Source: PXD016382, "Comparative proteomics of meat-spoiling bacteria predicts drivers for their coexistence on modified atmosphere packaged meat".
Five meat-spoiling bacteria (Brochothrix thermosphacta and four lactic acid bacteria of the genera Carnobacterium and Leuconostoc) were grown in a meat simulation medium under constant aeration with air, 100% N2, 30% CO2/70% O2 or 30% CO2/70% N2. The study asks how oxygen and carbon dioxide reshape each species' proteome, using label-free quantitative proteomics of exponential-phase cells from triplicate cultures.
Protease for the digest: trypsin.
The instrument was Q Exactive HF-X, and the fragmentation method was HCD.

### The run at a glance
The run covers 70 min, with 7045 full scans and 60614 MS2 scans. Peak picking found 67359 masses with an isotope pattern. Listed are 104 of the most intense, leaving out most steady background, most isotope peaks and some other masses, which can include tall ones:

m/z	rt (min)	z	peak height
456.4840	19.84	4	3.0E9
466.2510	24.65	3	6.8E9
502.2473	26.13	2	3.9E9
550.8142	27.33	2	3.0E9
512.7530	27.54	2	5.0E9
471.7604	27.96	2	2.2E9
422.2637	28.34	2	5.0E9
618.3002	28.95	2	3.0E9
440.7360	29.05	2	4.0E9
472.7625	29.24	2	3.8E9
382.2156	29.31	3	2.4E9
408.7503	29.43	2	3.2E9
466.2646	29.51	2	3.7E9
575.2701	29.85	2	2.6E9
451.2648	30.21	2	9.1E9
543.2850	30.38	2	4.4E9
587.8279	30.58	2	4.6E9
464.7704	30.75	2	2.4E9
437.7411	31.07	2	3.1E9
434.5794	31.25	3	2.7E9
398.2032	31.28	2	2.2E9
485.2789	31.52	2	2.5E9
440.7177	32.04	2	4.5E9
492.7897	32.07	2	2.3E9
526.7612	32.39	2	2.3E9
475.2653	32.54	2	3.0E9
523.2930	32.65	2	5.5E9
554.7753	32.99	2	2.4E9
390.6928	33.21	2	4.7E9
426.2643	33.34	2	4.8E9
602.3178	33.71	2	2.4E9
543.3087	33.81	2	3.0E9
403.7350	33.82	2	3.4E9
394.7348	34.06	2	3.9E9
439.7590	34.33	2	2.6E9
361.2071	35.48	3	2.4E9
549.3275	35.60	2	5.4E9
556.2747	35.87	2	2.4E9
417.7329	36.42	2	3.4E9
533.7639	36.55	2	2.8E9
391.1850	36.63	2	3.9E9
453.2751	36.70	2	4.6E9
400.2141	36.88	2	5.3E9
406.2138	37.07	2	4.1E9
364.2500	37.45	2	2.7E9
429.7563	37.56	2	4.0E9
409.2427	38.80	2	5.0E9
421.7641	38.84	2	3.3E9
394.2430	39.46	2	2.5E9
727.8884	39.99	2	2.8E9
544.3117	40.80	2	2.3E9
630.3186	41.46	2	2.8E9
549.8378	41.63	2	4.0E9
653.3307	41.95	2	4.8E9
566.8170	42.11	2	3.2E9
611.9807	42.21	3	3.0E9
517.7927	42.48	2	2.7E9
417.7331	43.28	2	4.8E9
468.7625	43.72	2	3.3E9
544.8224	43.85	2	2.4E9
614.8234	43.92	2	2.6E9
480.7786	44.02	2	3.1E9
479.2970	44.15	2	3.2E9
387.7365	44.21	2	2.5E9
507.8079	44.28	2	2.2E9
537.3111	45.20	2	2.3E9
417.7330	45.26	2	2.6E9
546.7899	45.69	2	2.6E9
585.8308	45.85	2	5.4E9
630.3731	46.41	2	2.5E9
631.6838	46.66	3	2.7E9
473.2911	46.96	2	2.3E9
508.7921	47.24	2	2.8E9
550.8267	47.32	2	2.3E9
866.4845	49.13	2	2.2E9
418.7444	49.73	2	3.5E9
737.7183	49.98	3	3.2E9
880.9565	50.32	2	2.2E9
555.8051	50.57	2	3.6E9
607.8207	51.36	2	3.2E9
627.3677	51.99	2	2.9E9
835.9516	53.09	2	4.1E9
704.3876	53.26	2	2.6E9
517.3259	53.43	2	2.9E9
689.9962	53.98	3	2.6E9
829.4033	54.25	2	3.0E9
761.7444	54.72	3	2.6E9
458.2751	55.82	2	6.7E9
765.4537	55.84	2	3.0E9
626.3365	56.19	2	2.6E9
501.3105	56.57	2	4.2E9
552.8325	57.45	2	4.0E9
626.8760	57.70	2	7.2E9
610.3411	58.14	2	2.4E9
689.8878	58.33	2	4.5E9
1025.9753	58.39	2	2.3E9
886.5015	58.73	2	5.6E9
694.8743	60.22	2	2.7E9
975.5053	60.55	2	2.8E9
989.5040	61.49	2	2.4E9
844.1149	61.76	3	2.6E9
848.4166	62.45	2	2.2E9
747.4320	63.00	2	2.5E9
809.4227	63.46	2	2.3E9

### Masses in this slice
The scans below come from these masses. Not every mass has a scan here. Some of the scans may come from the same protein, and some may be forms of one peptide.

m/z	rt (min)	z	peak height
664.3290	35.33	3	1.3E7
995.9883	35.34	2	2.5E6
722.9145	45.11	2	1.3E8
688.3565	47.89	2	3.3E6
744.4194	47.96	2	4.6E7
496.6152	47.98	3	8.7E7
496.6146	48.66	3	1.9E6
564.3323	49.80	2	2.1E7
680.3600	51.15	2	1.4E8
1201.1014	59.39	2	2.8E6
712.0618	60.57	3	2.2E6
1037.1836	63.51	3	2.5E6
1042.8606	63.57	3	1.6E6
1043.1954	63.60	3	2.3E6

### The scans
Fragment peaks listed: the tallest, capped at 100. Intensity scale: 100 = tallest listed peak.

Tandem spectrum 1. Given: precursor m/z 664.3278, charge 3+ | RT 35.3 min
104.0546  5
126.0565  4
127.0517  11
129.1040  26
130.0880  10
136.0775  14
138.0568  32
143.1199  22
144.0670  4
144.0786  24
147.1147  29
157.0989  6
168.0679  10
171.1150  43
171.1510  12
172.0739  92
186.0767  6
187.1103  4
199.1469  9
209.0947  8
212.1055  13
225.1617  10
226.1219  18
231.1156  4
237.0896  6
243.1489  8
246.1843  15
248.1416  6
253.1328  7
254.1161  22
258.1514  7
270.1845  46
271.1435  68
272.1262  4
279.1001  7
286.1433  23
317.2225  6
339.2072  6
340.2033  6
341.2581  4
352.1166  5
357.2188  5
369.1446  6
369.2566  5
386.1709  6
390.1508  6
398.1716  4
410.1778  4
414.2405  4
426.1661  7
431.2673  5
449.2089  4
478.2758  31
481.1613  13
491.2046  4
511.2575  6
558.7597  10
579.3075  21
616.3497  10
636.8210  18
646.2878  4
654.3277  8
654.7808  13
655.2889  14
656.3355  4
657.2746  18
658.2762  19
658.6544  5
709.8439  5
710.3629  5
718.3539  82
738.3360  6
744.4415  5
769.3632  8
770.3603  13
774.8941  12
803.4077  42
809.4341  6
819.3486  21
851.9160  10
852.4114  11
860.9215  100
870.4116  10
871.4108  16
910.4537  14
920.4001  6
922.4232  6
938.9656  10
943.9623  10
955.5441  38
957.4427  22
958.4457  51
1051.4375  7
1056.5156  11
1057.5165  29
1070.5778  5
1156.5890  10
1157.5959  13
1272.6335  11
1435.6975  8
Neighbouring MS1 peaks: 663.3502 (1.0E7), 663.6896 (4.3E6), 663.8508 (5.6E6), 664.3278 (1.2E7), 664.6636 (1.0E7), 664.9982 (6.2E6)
Fragment assignments: 147.11 = y1+ +K, 246.18 = y2+ +V, 317.22 = y3+ +A, 431.27 = y4+ +N, 616.35 = y6+ +NA, 744.44 = y7+ +K, 955.54 = y9+ +PN, 478.28 = y9++, 1070.58 = y10+ +D, 1157.60 = y11+ +S, 579.31 = y11++, 1272.63 = y12+ +D, 636.82 = y12++, 1435.70 = y13+ +Y, 718.35 = y13++, 774.89 = y14++ +I, 803.41 = y15++ +G, 860.92 = y16++ +D, 910.45 = y17++ +V, 938.97 = y18++ +G, 172.07 = b2+ +NG, 271.14 = b3+ +V, 386.17 = b4+ +D, 129.10 = y1-H2O+, 130.09 = y1-NH3+, 414.24 = y4-NH3+, 709.84 = y13-NH3++, 851.92 = y16-H2O++, 852.41 = y16-NH3++, 253.13 = b3-H2O+, 254.12 = b3-NH3+, 369.14 = b4-NH3+, 426.17 = b5-NH3+, 144.08 = a2+, 243.15 = a3+, 658.65 = precursor-NH3+++, 143.12 = int(GI-CO), 157.10 = int(GV), 171.12 = int(GI), 212.11 = int(PN), 272.13 = int(GVD), 279.10 = int(YD), 286.14 = int(DGI), 340.20 = int(PNK), 449.21 = int(DGIY), 481.16 = int(YDSD), 136.08 = Y immonium
Likeliest peptide: NGVDGIYDSDPNKNANAVK
P(correct): 99%

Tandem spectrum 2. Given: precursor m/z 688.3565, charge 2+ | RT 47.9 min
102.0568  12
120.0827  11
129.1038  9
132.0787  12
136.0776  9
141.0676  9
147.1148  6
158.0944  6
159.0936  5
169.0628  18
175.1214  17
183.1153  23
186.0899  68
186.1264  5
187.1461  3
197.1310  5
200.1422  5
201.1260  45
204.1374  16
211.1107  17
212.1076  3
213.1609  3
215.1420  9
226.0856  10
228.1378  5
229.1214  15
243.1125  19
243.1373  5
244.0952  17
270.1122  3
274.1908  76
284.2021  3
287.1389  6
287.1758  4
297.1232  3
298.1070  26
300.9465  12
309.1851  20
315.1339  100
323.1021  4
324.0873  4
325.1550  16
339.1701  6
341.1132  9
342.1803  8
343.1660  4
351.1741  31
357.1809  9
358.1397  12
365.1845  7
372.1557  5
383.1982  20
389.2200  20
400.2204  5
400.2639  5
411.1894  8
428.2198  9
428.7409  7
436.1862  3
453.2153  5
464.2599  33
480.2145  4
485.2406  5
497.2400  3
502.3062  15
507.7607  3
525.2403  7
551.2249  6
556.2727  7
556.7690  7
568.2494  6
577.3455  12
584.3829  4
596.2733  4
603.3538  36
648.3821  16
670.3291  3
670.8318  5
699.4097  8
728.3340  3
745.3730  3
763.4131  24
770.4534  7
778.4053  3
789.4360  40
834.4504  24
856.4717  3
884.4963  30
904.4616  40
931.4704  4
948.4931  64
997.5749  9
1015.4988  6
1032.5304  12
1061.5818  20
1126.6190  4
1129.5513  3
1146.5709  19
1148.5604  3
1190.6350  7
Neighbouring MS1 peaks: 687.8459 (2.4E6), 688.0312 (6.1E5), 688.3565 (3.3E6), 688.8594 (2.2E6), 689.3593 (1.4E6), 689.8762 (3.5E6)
Fragment assignments: 147.11 = y1+ +K, 204.14 = y2+ +G, 351.17 = y3+ +M[Oxidation], 464.26 = y4+ +L, 577.35 = y5+ +I, 648.38 = y6+ +A, 763.41 = y7+ +D, 834.45 = y8+ +A, 948.49 = y9+ +N, 1061.58 = y10+ +I, 1190.64 = y11+ +E, 186.09 = b2+ +AN, 315.13 = b3+ +E, 428.22 = b4+ +I, 728.33 = b7+ +NAD, 129.10 = y1-H2O+, 186.13 = y2-H2O+, 287.18 = y3-CH4SO+, 400.26 = y4-CH4SO+, 584.38 = y6-CH4SO+, 699.41 = y7-CH4SO+, 770.45 = y8-CH4SO+, 884.50 = y9-CH4SO+, 931.47 = y9-NH3+, 997.57 = y10-CH4SO+, 1126.62 = y11-CH4SO+, 169.06 = b2-NH3+, 297.12 = b3-H2O+, 298.11 = b3-NH3+, 411.19 = b4-NH3+, 525.24 = b5-NH3+, 596.27 = b6-NH3+, 158.09 = a2+, 287.14 = a3+, 339.17 = int(NEI-H2O), 357.18 = int(NEI), 372.16 = int(NADA), 102.06 = E immonium
Likeliest peptide: ANEINADAILM[Oxidation]GK
P(correct): 99%
Probable co-eluting peptide: EVNQDWTLDVR [z=2] - 175.12 = y1+, 229.12 = b2+, 274.19 = y2+, 343.17 = b3+, 389.22 = y3+, 502.31 = y4+, 603.35 = y5+, 789.44 = y6+, 904.46 = y7+, 1032.53 = y8+, 1146.57 = y9+

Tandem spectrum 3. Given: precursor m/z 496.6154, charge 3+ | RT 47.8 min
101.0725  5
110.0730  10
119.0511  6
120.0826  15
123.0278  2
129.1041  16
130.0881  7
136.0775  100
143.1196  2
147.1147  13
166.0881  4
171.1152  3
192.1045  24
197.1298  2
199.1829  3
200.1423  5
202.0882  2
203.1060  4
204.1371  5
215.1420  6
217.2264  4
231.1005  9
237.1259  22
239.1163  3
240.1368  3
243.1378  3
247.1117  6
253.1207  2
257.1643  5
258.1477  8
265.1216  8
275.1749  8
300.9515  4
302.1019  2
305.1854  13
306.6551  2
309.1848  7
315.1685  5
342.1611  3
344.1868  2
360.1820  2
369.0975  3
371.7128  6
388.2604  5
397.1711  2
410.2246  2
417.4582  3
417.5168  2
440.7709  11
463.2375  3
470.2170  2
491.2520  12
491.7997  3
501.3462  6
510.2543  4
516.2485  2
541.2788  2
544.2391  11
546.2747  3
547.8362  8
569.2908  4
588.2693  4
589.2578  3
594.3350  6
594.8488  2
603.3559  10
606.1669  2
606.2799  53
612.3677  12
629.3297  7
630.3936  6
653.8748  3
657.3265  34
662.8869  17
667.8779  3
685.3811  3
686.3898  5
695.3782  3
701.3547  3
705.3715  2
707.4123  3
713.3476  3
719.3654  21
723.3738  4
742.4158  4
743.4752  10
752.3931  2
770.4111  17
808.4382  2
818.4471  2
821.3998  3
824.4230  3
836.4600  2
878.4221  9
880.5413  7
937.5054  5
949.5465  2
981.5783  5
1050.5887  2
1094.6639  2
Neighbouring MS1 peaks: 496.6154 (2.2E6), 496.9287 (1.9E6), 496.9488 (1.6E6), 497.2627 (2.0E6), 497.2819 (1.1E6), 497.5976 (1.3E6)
Fragment assignments: 147.11 = y1+ +K, 275.17 = y2+ +Q, 388.26 = y3+ +L, 501.35 = y4+ +I, 630.39 = y5+ +E, 743.48 = y6+ +L, 880.54 = y7+ +H, 440.77 = y7++, 981.58 = y8+ +T, 1094.66 = y9+ +L, 547.84 = y9++, 612.37 = y10++ +E, 662.89 = y11++ +T, 265.12 = b2+ +YT, 129.10 = y1-H2O+, 130.09 = y1-NH3+, 257.16 = y2-H2O+, 258.15 = y2-NH3+, 603.36 = y10-H2O++, 653.87 = y11-H2O++, 247.11 = b2-H2O+, 237.13 = a2+, 344.19 = int(TEL), 101.07 = Q immonium, 110.07 = H immonium, 136.08 = Y immonium
Likeliest peptide: YTELTHLEILQK
P(correct): 99%

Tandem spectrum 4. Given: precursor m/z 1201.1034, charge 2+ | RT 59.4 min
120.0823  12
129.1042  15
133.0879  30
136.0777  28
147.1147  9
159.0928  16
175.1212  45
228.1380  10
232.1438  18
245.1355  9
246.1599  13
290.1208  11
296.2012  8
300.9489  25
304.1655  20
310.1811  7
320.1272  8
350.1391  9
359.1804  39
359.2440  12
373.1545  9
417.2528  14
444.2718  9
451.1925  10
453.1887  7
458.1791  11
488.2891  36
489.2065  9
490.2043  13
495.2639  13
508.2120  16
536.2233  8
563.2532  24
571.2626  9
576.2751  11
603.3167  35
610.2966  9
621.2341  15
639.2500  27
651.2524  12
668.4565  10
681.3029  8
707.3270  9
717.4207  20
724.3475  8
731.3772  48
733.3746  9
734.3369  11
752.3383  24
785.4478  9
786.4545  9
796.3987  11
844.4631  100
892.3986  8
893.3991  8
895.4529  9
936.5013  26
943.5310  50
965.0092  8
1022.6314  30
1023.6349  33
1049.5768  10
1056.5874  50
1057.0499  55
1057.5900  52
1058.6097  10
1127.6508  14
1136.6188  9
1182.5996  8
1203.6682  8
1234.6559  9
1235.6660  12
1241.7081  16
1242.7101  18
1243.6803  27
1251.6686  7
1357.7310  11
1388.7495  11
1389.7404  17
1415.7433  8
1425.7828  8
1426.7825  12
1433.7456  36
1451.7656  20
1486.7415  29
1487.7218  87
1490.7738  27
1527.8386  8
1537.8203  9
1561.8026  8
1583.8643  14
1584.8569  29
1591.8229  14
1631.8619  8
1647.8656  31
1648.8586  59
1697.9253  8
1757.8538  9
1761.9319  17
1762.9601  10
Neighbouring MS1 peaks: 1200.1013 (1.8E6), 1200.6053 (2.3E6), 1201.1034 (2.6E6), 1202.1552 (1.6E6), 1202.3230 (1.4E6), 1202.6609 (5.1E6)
Fragment assignments: 175.12 = y1+ +R, 304.17 = y2+ +E, 417.25 = y3+ +L, 488.29 = y4+ +A, 603.32 = y5+ +D, 731.38 = y6+ +Q, 844.46 = y7+ +L, 943.53 = y8+ +V, 1127.65 = y10+ +AL, 1490.77 = y13+ +TM[Oxidation]N[Deamidated], 1591.82 = y14+ +T, 1648.86 = y15+ +G, 1761.93 = y16+ +L, 350.14 = b3+ +ADY, 451.19 = b4+ +T, 508.21 = b5+ +G, 639.25 = b6+ +M, 752.34 = b7+ +L, 1697.93 = y16-CH4SO+, 490.20 = b5-H2O+, 621.23 = b6-H2O+, 892.40 = b9-H2O+, 724.35 = a7+, 290.12 = int(TGM), 359.18 = int(GMLG), 453.19 = int(YTGM), 136.08 = Y immonium, 893.40 = b9-H2O+ isotope
Likeliest peptide: ADYTGMLGTTM[Oxidation]N[Deamidated]ALVLQDALER via the M+1 peak
P(correct): 90%

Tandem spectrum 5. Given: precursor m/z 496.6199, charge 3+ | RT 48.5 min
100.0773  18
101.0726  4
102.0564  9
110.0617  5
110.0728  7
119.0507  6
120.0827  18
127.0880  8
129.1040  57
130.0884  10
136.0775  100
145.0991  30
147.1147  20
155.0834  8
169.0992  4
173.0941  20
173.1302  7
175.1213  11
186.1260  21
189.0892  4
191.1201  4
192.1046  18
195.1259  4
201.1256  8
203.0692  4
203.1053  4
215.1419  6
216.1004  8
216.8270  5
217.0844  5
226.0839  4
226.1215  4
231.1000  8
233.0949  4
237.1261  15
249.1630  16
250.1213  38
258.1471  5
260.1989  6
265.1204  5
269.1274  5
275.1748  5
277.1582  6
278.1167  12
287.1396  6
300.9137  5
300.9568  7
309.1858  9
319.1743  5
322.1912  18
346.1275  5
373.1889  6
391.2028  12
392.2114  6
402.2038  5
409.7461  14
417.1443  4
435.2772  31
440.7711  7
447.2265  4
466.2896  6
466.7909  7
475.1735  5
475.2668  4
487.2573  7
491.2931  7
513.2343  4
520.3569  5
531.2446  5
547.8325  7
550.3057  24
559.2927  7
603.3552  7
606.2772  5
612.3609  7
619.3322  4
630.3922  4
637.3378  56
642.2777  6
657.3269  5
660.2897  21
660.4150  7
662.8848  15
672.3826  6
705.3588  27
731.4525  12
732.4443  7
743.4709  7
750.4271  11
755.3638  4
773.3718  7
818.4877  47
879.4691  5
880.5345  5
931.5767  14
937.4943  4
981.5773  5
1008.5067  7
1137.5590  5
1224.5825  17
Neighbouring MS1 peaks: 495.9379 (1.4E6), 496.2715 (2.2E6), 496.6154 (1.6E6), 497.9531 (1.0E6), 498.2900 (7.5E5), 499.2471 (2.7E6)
The same precursor as scan 3. The peaks in common include scan 3's y5+, y6+, y7+, y7++, y8+, y9++, y10++ and y11++.
Fragment assignments: 147.11 = y1+ +K, 275.17 = y2+ +Q, 630.39 = y5+ +EIL, 743.47 = y6+ +L, 880.53 = y7+ +H, 440.77 = y7++, 981.58 = y8+ +T, 491.29 = y8++, 547.83 = y9++ +L, 612.36 = y10++ +E, 662.88 = y11++ +T, 265.12 = b2+ +YT, 373.19 = b6++, 129.10 = y1-H2O+, 130.09 = y1-NH3+, 258.15 = y2-NH3+, 603.36 = y10-H2O++, 237.13 = a2+, 101.07 = Q immonium, 102.06 = E immonium, 110.07 = H immonium, 136.08 = Y immonium
Likeliest peptide: YTELTHLEILQK
P(correct): 90%

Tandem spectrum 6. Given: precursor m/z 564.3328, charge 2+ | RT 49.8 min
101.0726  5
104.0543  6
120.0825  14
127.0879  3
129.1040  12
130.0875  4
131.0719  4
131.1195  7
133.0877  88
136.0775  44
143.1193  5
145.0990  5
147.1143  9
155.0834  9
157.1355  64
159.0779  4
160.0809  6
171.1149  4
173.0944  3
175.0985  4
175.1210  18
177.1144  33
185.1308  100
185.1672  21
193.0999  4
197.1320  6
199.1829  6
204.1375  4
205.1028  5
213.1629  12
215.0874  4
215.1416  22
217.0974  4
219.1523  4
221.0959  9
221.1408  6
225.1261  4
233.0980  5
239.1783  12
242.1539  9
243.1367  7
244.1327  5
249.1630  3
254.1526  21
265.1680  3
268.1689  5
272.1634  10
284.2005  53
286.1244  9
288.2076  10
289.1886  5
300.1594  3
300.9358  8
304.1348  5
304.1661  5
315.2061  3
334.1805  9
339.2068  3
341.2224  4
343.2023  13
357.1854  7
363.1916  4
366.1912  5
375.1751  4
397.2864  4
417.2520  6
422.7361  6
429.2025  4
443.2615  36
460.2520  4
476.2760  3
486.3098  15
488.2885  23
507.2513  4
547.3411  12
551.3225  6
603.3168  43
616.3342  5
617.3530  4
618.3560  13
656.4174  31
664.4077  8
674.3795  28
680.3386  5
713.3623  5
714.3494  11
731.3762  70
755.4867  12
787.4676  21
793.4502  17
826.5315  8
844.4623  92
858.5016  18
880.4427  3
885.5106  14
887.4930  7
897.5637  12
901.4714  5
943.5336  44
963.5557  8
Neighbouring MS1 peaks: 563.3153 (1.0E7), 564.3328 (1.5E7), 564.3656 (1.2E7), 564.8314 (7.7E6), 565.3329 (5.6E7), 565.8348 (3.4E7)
Fragment assignments: 175.12 = y1+ +R, 304.17 = y2+ +E, 417.25 = y3+ +L, 488.29 = y4+ +A, 603.32 = y5+ +D, 731.38 = y6+ +Q, 366.19 = y6++, 844.46 = y7+ +L, 422.74 = y7++, 943.53 = y8+ +V, 185.13 = b2+ +AL, 284.20 = b3+ +V, 397.29 = b4+ +L, 713.36 = y6-H2O+, 714.35 = y6-NH3+, 357.19 = y6-H2O++, 157.14 = a2+, 300.16 = int(DAL), 341.22 = int(VLQ), 429.20 = int(DALE), 101.07 = Q immonium
Likeliest peptide: ALVLQDALER
P(correct): 99%

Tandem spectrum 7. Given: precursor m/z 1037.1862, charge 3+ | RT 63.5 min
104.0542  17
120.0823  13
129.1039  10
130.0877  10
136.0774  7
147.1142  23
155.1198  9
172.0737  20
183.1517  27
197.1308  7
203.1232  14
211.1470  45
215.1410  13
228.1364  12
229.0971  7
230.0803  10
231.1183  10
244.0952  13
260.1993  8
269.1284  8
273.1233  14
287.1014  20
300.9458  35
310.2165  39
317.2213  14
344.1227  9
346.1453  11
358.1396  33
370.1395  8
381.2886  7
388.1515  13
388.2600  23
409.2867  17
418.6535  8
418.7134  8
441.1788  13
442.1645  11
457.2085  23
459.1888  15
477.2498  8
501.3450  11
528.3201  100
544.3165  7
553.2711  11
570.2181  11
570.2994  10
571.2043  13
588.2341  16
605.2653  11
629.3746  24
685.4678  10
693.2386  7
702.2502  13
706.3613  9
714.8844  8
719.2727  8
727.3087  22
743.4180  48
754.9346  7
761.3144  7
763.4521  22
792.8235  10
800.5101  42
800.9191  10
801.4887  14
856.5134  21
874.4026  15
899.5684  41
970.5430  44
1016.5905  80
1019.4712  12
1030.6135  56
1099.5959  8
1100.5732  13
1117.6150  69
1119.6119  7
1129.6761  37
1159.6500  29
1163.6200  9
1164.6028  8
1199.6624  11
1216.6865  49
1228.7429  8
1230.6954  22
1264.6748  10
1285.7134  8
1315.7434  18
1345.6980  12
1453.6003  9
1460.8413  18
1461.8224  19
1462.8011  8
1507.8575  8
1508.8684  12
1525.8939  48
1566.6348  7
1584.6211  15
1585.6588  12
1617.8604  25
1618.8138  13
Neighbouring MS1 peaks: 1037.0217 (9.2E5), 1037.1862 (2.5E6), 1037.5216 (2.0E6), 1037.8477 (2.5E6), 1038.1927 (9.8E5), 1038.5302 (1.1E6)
Fragment assignments: 147.11 = y1+ +K, 260.20 = y2+ +L, 528.32 = y5+ +PGN, 629.37 = y6+ +T, 743.42 = y7+ +N, 856.51 = y8+ +L, 970.54 = y9+ +N, 1117.62 = y10+ +F, 1216.69 = y11+ +V, 1315.74 = y12+ +V, 1525.89 = y14+ +PL, 763.45 = y14++, 231.12 = b2+ +VM, 346.15 = b3+ +D, 605.27 = b6+ +STA, 1453.60 = b14+, 1584.62 = b15+ +M, 129.10 = y1-H2O+, 130.09 = y1-NH3+, 477.25 = y9-NH3++, 1099.60 = y10-H2O+, 1100.57 = y10-NH3+, 1199.66 = y11-NH3+, 1507.86 = y14-H2O+, 1508.87 = y14-NH3+, 754.93 = y14-NH3++, 761.31 = b8-H2O+, 874.40 = b9-H2O+, 1566.63 = b15-H2O+, 203.12 = a2+, 269.13 = int(PGN), 310.22 = int(PLV), 344.12 = int(DNN), 409.29 = int(PLVV), 104.05 = M immonium, 120.08 = F immonium
Likeliest peptide: VMDSTASSLSMDNNMPLVVFNLNTPGNLK
P(correct): 90%

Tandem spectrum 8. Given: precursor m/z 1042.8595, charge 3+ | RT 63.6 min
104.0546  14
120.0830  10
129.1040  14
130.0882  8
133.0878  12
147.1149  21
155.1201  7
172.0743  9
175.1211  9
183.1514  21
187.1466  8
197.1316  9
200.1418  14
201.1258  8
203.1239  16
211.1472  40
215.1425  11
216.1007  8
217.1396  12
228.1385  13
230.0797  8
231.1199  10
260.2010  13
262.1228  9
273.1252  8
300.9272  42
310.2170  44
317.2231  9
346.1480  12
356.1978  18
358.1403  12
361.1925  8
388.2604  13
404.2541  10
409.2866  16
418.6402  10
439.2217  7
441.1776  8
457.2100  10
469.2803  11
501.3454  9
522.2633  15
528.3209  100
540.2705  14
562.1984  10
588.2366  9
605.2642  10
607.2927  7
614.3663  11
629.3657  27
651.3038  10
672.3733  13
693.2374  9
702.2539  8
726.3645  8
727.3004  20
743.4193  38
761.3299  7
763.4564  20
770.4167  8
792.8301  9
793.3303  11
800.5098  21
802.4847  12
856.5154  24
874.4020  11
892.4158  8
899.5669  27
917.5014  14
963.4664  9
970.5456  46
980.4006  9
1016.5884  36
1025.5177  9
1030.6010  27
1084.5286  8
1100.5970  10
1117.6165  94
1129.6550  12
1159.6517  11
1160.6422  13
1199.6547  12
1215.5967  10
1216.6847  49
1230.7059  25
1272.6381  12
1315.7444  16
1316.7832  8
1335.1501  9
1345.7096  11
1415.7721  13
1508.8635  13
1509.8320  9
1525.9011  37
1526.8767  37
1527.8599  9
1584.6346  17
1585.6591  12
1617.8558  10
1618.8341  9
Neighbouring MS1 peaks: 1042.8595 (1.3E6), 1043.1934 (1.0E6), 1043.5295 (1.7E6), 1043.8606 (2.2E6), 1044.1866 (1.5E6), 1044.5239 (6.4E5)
Fragment assignments: 147.11 = y1+ +K, 260.20 = y2+ +L, 528.32 = y5+ +PGN, 629.37 = y6+ +T, 743.42 = y7+ +N, 970.55 = y9+ +NL, 1117.62 = y10+ +F, 1216.68 = y11+ +V, 1315.74 = y12+ +V, 1525.90 = y14+ +PL, 763.46 = y14++, 231.12 = b2+ +VM, 346.15 = b3+ +D, 605.26 = b6+ +STA, 892.42 = b9+ +SSL, 129.10 = y1-H2O+, 130.09 = y1-NH3+, 1100.60 = y10-NH3+, 1199.65 = y11-NH3+, 1508.86 = y14-NH3+, 761.33 = b8-H2O+, 874.40 = b9-H2O+, 203.12 = a2+, 310.22 = int(PLV), 361.19 = int(VFN), 409.29 = int(PLVV), 104.05 = M immonium, 120.08 = F immonium
Likeliest peptide: VMDSTASSLSMDNNM[Oxidation]PLVVFNLNTPGNLK via the M+1 peak
P(correct): 60%
Could also be: VMDSTASSLSM[Oxidation]DNNMPLVVFNLNTPGNLK via the M+1 peak [25%]
The peaks do not settle the modification site.

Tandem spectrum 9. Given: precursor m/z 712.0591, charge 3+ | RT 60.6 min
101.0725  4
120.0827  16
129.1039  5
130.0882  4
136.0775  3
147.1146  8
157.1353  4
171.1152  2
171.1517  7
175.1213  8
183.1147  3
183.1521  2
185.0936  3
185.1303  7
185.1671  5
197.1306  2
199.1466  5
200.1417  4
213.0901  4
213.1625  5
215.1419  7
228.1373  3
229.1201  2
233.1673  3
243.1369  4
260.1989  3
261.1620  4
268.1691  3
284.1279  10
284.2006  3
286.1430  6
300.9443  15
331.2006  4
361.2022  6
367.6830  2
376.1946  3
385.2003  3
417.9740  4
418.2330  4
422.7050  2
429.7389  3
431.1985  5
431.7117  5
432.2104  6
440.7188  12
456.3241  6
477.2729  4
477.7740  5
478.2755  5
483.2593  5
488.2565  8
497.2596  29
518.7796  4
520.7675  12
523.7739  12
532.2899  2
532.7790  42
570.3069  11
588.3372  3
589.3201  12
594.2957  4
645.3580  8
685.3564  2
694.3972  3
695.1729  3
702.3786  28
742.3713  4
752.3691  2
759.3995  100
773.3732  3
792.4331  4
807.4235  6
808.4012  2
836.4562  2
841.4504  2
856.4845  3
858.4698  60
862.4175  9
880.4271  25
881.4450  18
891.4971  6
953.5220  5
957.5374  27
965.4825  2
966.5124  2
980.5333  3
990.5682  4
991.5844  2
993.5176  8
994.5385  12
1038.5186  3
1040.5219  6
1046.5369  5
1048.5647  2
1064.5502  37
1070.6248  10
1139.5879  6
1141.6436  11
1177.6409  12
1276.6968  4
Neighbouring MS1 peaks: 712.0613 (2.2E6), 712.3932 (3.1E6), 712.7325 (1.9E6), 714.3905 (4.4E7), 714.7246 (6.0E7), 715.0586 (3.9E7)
Fragment assignments: 175.12 = y1+ +R, 361.20 = y2+ +W, 588.34 = y4+ +NL, 645.36 = y5+ +G, 702.38 = y6+ +G, 759.40 = y7+ +G, 858.47 = y8+ +V, 429.74 = y8++, 957.54 = y9+ +V, 1070.62 = y10+ +I, 953.52 = y18++, 229.12 = b2+ +EV, 594.30 = b5+ +HDL, 752.37 = b7+ +GT, 880.43 = b8+ +Q, 440.72 = b8++, 993.52 = b9+ +I, 497.26 = b9++, 1064.55 = b10+ +A, 532.78 = b10++, 1177.64 = b11+ +I, 589.32 = b11++, 1276.70 = b12+ +V, 980.53 = b19++, 685.36 = y6-NH3+, 742.37 = y7-NH3+, 841.45 = y8-NH3+, 367.68 = b7-H2O++, 862.42 = b8-H2O+, 431.71 = b8-H2O++, 432.21 = b8-NH3++, 488.26 = b9-H2O++, 1046.54 = b10-H2O+, 523.77 = b10-H2O++, 157.14 = int(IA-CO), 171.12 = int(LG), 171.15 = int(VV-CO), 185.13 = int(IA), 185.17 = int(IV-CO), 199.15 = int(VV), 200.14 = int(NL-CO), 213.16 = int(IV), 228.14 = int(NL), 284.20 = int(AIV), 286.14 = int(DLG), 101.07 = Q immonium
Likeliest peptide: EVHDLGTQIAIVVGGGNLWR
P(correct): 99%

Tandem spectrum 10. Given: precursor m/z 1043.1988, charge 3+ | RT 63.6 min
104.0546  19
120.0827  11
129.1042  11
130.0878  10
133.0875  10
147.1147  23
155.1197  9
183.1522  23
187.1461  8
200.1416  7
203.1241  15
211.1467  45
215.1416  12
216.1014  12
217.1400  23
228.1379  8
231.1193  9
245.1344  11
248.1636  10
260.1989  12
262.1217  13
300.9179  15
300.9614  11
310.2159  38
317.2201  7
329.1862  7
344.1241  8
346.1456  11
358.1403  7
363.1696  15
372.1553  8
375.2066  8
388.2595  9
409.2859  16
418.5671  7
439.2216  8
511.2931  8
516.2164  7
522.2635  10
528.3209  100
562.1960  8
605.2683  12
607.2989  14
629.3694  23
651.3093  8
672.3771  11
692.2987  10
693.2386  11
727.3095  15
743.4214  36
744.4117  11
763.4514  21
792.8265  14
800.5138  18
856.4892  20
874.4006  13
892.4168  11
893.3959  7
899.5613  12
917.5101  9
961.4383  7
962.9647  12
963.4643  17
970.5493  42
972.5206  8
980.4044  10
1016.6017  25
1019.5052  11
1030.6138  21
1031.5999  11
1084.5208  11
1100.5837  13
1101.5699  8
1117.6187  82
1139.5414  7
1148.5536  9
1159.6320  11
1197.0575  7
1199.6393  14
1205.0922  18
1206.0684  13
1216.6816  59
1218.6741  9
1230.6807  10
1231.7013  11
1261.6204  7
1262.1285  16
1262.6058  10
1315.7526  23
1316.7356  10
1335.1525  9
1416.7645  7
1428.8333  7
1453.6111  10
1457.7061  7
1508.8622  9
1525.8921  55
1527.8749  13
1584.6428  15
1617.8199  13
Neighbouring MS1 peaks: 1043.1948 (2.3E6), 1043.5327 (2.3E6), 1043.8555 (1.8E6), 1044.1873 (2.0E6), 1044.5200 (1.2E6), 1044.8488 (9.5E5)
Fragment assignments: 147.11 = y1+ +K, 260.20 = y2+ +L, 528.32 = y5+ +PGN, 629.37 = y6+ +T, 743.42 = y7+ +N, 856.49 = y8+ +L, 970.55 = y9+ +N, 1117.62 = y10+ +F, 1216.68 = y11+ +V, 1315.75 = y12+ +V, 1428.83 = y13+ +L, 1525.89 = y14+ +P, 763.45 = y14++, 231.12 = b2+ +VM, 346.15 = b3+ +D, 605.27 = b6+ +STA, 692.30 = b7+ +S, 892.42 = b9+ +SL, 1453.61 = b14+, 129.10 = y1-H2O+, 130.09 = y1-NH3+, 511.29 = y5-NH3+, 1100.58 = y10-NH3+, 1508.86 = y14-NH3+, 516.22 = b5-H2O+, 874.40 = b9-H2O+, 961.44 = b10-H2O+, 203.12 = a2+, 183.15 = int(PL-CO), 200.14 = int(NL-CO), 211.15 = int(PL), 216.10 = int(NT), 228.14 = int(NL), 262.12 = int(FN), 310.22 = int(PLV), 329.19 = int(LNT), 344.12 = int(DNN), 375.21 = int(FNL), 409.29 = int(PLVV), 104.05 = M immonium, 120.08 = F immonium
Likeliest peptide: VMDSTASSLSMDNNM[Oxidation]PLVVFNLNTPGNLK via the M+2 peak
P(correct): 90%

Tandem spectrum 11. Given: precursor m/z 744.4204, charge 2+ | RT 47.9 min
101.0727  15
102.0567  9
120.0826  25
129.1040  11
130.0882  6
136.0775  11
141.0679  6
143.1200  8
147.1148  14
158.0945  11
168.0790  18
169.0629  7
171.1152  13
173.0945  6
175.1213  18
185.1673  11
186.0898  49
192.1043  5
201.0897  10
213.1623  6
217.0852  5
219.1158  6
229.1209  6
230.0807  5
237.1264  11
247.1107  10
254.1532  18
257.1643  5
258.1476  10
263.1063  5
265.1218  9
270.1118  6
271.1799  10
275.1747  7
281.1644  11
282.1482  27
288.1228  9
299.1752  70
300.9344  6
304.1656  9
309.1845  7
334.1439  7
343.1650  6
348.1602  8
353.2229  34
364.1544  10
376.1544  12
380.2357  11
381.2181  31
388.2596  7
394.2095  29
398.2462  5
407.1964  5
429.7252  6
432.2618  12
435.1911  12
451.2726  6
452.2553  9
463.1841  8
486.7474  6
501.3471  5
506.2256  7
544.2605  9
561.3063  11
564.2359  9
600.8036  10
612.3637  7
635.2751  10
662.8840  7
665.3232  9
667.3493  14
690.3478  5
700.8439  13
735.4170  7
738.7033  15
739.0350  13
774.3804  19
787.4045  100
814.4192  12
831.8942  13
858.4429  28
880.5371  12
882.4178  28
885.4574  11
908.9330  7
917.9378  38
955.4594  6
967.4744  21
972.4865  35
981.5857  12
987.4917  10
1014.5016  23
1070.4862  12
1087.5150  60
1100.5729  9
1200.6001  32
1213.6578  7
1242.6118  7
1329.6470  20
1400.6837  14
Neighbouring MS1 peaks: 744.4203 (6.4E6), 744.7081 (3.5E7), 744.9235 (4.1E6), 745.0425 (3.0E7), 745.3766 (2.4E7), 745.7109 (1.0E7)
The same neutral mass as scan 3, in a different charge state and at about the same time. The peaks in common include that scan's y1+, y2+, y3+, y4+, y7+, y8+, y10++ and y11++.
Fragment assignments: 147.11 = y1+ +K, 275.17 = y2+ +Q, 388.26 = y3+ +L, 501.35 = y4+ +I, 880.54 = y7+ +HLE, 981.59 = y8+ +T, 612.36 = y10++ +EL, 662.88 = y11++ +T, 265.12 = b2+ +YT, 858.44 = b7+, 429.73 = b7++, 987.49 = b8+ +E, 1100.57 = b9+ +I, 1213.66 = b10+ +L, 129.10 = y1-H2O+, 130.09 = y1-NH3+, 257.16 = y2-H2O+, 258.15 = y2-NH3+, 432.26 = y7-NH3++, 247.11 = b2-H2O+, 376.15 = b3-H2O+, 237.13 = a2+, 735.42 = precursor-H2O++, 101.07 = Q immonium, 102.06 = E immonium, 136.08 = Y immonium
Likeliest peptide: YTELTHLEILQK
P(correct): 90%

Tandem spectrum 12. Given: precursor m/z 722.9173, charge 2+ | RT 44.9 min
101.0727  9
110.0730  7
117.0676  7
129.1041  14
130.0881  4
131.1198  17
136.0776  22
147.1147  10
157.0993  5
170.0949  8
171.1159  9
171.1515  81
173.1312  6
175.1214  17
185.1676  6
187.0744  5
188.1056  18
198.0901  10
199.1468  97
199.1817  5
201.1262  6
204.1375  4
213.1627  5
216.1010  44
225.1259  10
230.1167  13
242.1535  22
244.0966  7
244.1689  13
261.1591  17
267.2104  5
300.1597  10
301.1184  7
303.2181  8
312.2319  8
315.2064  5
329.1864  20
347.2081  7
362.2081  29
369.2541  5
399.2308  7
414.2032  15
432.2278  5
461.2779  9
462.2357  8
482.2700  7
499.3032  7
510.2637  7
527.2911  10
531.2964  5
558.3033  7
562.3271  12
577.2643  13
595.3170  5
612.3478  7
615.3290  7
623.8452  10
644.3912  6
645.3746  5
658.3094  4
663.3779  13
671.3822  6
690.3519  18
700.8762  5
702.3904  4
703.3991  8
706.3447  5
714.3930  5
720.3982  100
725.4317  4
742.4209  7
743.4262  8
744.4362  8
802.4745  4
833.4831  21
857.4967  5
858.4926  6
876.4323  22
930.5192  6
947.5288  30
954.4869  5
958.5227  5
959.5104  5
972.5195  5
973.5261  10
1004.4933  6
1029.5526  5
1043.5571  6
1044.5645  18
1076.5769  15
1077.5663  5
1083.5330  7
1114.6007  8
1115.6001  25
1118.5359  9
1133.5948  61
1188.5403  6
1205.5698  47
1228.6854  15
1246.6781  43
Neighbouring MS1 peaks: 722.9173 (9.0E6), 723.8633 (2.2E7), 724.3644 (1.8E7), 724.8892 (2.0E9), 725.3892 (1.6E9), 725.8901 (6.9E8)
Fragment assignments: 147.11 = y1+ +K, 204.14 = y2+ +G, 261.16 = y3+ +G, 362.21 = y4+ +T, 461.28 = y5+ +V, 562.33 = y6+ +T, 663.38 = y7+ +T, 720.40 = y8+ +G, 833.48 = y9+ +I, 947.53 = y10+ +N, 1076.58 = y11+ +E, 1133.59 = y12+ +G, 1246.68 = y13+ +L, 623.85 = y13++, 199.15 = b2+ +VV, 312.23 = b3+ +L, 369.25 = b4+ +G, 612.35 = b6+ +EN, 725.43 = b7+ +I, 129.10 = y1-H2O+, 130.09 = y1-NH3+, 702.39 = y8-H2O+, 615.33 = y13-NH3++, 595.32 = b6-NH3+, 171.15 = a2+, 714.39 = precursor-NH3++, 171.12 = int(LG), 173.13 = int(TV-CO), 185.17 = int(VL-CO), 187.07 = int(GE), 198.09 = int(TGG-H2O), 201.13 = int(TV), 213.16 = int(VL), 216.10 = int(TGG), 244.10 = int(EN), 300.16 = int(LGE), 301.12 = int(GEN), 399.23 = int(VLGE), 414.20 = int(LGEN)
Likeliest peptide: VVLGENIGTTVTGGK
P(correct): 99%
Probable co-eluting peptide: AGTMTTVHAYTASQALQDAPK [z=3] - 230.12 = b3+, 244.17 = y2+, 315.21 = y3+, 671.38 = y6+, 742.42 = y7+, 1205.57 = b12+

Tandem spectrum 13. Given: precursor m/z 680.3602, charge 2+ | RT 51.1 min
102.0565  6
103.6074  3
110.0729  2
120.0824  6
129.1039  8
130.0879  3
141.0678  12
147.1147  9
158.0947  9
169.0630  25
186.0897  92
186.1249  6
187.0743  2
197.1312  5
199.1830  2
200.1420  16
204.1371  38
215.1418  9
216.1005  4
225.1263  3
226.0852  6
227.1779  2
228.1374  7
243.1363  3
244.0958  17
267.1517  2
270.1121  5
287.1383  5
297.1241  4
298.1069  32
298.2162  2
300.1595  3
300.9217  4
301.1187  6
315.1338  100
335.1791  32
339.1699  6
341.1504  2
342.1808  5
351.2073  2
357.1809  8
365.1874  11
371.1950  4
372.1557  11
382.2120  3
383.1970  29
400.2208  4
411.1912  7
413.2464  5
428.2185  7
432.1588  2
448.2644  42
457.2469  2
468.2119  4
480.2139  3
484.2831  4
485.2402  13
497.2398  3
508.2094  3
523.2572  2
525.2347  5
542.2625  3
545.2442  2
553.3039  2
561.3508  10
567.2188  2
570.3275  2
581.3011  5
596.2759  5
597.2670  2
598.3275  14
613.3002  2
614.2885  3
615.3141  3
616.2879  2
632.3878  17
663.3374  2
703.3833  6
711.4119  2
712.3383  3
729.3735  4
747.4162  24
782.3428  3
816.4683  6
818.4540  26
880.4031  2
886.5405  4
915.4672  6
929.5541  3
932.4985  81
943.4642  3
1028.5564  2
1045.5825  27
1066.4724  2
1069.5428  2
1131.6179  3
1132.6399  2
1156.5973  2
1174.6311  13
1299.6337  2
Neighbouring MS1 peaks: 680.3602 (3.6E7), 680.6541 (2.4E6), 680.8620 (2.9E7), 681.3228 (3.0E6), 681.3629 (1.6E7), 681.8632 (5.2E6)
Against scan 2, the neutral mass is about 15.99 Da lighter. Shared peaks include scan 2's b2+, b3+, b4+, y1+ and y2+. Shifted by that mass: scan 2's y3+ to 335.18, y4+ to 448.26, y5+ to 561.35, y6+ to 632.39, y7+ to 747.42.
Fragment assignments: 147.11 = y1+ +K, 204.14 = y2+ +G, 335.18 = y3+ +M, 448.26 = y4+ +L, 561.35 = y5+ +I, 632.39 = y6+ +A, 747.42 = y7+ +D, 818.45 = y8+ +A, 932.50 = y9+ +N, 1045.58 = y10+ +I, 1174.63 = y11+ +E, 186.09 = b2+ +AN, 315.13 = b3+ +E, 428.22 = b4+ +I, 542.26 = b5+ +N, 613.30 = b6+ +A, 129.10 = y1-H2O+, 130.09 = y1-NH3+, 186.12 = y2-H2O+, 915.47 = y9-NH3+, 1028.56 = y10-NH3+, 169.06 = b2-NH3+, 297.12 = b3-H2O+, 298.11 = b3-NH3+, 411.19 = b4-NH3+, 525.23 = b5-NH3+, 596.28 = b6-NH3+, 782.34 = b8-NH3+, 158.09 = a2+, 287.14 = a3+, 400.22 = a4+, 187.07 = int(AD), 199.18 = int(IL-CO), 200.14 = int(IN-CO), 215.14 = int(EI-CO), 216.10 = int(NE-CO), 225.13 = int(EI-H2O), 226.09 = int(NE-H2O), 227.18 = int(IL), 228.14 = int(IN), 243.14 = int(EI), 244.10 = int(NE), 298.22 = int(AIL), 300.16 = int(DAI), 339.17 = int(NEI-H2O), 357.18 = int(NEI), 371.20 = int(ADAI), 372.16 = int(NADA), 413.25 = int(DAIL), 102.06 = E immonium
Likeliest peptide: ANEINADAILMGK
P(correct): 99%
Probable co-eluting peptide: NADMLIINDVSR [z=2] - 301.12 = b3+, 432.16 = b4+, 545.24 = b5+, 703.38 = y6+, 816.47 = y7+, 929.55 = y8+

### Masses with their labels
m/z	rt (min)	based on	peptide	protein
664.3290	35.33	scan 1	NGVDGIYDSDPNKNANAVK	pyrH
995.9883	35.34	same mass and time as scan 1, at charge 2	NGVDGIYDSDPNKNANAVK	pyrH
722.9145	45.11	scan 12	VVLGENIGTTVTGGK	pyrH
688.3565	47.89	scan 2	ANEINADAILM[Oxidation]GK	pyrH
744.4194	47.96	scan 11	YTELTHLEILQK	pyrH
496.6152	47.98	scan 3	YTELTHLEILQK	pyrH
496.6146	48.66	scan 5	YTELTHLEILQK	pyrH
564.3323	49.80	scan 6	ALVLQDALER	pyrH
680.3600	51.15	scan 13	ANEINADAILMGK	pyrH
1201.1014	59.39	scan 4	ADYTGMLGTTM[Oxidation]N[Deamidated]ALVLQDALER via the M+1 peak	pyrH
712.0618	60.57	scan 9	EVHDLGTQIAIVVGGGNLWR	pyrH
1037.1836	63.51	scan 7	VMDSTASSLSMDNNMPLVVFNLNTPGNLK	pyrH
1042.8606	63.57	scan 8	VMDSTASSLSMDNNM[Oxidation]PLVVFNLNTPGNLK via the M+1 peak (site uncertain)	pyrH
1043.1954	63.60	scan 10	VMDSTASSLSMDNNM[Oxidation]PLVVFNLNTPGNLK via the M+2 peak	pyrH

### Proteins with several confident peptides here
- Scans 1, 2, 3, 4, 5, 6, 7, 8, 9, 10, 11, 12 and 13: 8 peptides of Uridylate kinase (pyrH, A0A9Q3XWA0). These scans cover residues 40-59, 73-94, 150-193, 197-225 and 227-241 of its 241 residues.